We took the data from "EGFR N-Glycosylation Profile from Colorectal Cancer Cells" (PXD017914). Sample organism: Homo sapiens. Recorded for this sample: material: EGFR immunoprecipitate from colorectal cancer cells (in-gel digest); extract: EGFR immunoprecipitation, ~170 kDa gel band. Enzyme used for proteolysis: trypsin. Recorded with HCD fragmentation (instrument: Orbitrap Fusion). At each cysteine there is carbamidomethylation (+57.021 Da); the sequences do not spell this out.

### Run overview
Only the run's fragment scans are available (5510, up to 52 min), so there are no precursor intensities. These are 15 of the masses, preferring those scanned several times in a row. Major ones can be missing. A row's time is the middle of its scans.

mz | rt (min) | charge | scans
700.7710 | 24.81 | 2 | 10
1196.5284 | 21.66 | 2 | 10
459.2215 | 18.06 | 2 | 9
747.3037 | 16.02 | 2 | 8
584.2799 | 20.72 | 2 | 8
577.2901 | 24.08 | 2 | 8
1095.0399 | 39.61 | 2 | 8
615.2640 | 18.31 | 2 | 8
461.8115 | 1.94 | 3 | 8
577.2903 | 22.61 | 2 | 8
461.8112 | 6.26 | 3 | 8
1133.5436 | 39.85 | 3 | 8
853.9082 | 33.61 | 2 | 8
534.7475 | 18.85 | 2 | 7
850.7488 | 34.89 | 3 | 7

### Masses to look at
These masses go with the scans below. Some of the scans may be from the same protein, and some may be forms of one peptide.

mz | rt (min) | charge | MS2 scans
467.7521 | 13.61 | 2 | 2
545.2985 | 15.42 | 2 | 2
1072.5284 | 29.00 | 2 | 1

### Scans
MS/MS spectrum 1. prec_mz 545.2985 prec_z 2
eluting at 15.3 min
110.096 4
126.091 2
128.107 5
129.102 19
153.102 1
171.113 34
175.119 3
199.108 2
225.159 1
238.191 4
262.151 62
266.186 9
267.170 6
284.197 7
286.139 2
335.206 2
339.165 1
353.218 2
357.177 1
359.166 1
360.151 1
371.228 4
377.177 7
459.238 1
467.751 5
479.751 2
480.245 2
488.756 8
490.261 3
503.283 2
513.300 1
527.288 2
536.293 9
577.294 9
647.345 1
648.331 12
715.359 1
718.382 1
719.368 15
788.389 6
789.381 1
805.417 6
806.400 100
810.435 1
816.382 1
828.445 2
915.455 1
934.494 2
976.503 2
Peak annotations: y1 +R (175.119) | y4 +SEV (490.261) | y6 +TG (648.331) | y7 +A (719.368) | y8 +S (806.400) | y9 +K (934.494) | y9^2 (467.751) | b2 +[Acetyl]-LK (284.197) | b3 +S (371.228) | y8-H2O (788.389) | y9-NH3^2 (459.238) | b2-H2O (266.186) | b2-NH3 (267.170) | b3-H2O (353.218) | a1 (128.107) | prec-H2O^2 (536.293)
Call: [Acetyl]-LKSATGSEVR
Confidence in the match: 0.70
Source protein: Bridge-like lipid transfer protein family member 2 (BLTP2, Q14667), if the peptide is right

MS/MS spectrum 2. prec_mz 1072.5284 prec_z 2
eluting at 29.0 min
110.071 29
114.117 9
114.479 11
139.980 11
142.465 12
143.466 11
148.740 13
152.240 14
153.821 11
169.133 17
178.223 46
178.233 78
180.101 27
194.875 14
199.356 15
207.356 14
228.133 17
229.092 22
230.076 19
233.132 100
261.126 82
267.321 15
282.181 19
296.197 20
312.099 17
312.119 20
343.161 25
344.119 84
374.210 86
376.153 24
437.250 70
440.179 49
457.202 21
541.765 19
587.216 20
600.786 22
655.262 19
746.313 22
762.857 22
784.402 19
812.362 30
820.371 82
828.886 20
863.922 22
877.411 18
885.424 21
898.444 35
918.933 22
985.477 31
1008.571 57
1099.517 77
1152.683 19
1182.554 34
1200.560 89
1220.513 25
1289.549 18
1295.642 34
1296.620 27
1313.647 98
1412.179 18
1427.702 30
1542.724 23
Peak annotations: y8 (1008.571) | b2 +YP (261.126) | a2 (233.132) | imm. H (110.071)
Call: YPCDKN[Deamidated]M[Oxidation]PLQHLLEQIK
Confidence in the match: 0.15
Other candidates: DNNLLGTPGESTEEELLRR picked at isotope +1 (0.10)
Source protein: Desmoplakin (DSP, P15924), if the peptide is right

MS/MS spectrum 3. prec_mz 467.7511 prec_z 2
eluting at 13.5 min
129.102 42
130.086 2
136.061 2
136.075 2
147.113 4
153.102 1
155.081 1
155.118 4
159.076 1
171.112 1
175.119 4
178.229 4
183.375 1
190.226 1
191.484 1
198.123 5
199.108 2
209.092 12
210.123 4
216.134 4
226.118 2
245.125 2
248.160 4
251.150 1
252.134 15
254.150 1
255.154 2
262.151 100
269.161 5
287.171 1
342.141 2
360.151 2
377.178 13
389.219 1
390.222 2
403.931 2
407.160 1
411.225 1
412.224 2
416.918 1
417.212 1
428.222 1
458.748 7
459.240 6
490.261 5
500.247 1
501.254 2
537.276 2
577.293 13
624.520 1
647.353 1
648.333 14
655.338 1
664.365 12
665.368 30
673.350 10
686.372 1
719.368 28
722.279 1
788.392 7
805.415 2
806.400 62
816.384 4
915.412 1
Peak annotations: y1 +R (175.119) | y4 +SEV (490.261) | y6 +TG (648.333) | y7 +A (719.368) | y8 +S (806.400) | b2 +KS (216.134) | b3 +A (287.171) | y8-H2O (788.392) | b2-H2O (198.123) | b2-NH3 (199.108) | b3-H2O (269.161) | prec-H2O^2 (458.748) | prec-NH3^2 (459.240)
Call: KSATGSEVR
Confidence in the match: 0.99
Source protein: Bridge-like lipid transfer protein family member 2 (BLTP2, Q14667)

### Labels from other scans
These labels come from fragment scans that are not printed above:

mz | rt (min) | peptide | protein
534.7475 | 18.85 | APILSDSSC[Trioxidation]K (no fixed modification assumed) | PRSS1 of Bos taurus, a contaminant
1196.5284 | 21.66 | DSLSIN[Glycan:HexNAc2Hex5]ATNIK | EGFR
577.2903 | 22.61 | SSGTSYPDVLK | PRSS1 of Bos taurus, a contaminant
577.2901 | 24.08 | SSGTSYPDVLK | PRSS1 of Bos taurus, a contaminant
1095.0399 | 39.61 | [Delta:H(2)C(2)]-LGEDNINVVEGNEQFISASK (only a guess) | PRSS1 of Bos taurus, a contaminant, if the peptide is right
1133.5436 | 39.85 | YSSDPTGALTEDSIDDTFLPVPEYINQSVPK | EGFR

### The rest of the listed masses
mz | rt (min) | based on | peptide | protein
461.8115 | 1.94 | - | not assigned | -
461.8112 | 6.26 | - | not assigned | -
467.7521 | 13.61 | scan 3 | KSATGSEVR | BLTP2
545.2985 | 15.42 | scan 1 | [Acetyl]-LKSATGSEVR (uncertain) | BLTP2, if the peptide is right
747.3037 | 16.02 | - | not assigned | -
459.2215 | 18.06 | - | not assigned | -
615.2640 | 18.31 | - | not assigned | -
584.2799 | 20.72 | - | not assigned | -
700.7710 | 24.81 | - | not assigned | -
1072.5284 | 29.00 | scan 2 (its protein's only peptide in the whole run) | YPCDKN[Deamidated]M[Oxidation]PLQHLLEQIK (only a guess) | DSP, if the peptide is right (rests on one peptide)
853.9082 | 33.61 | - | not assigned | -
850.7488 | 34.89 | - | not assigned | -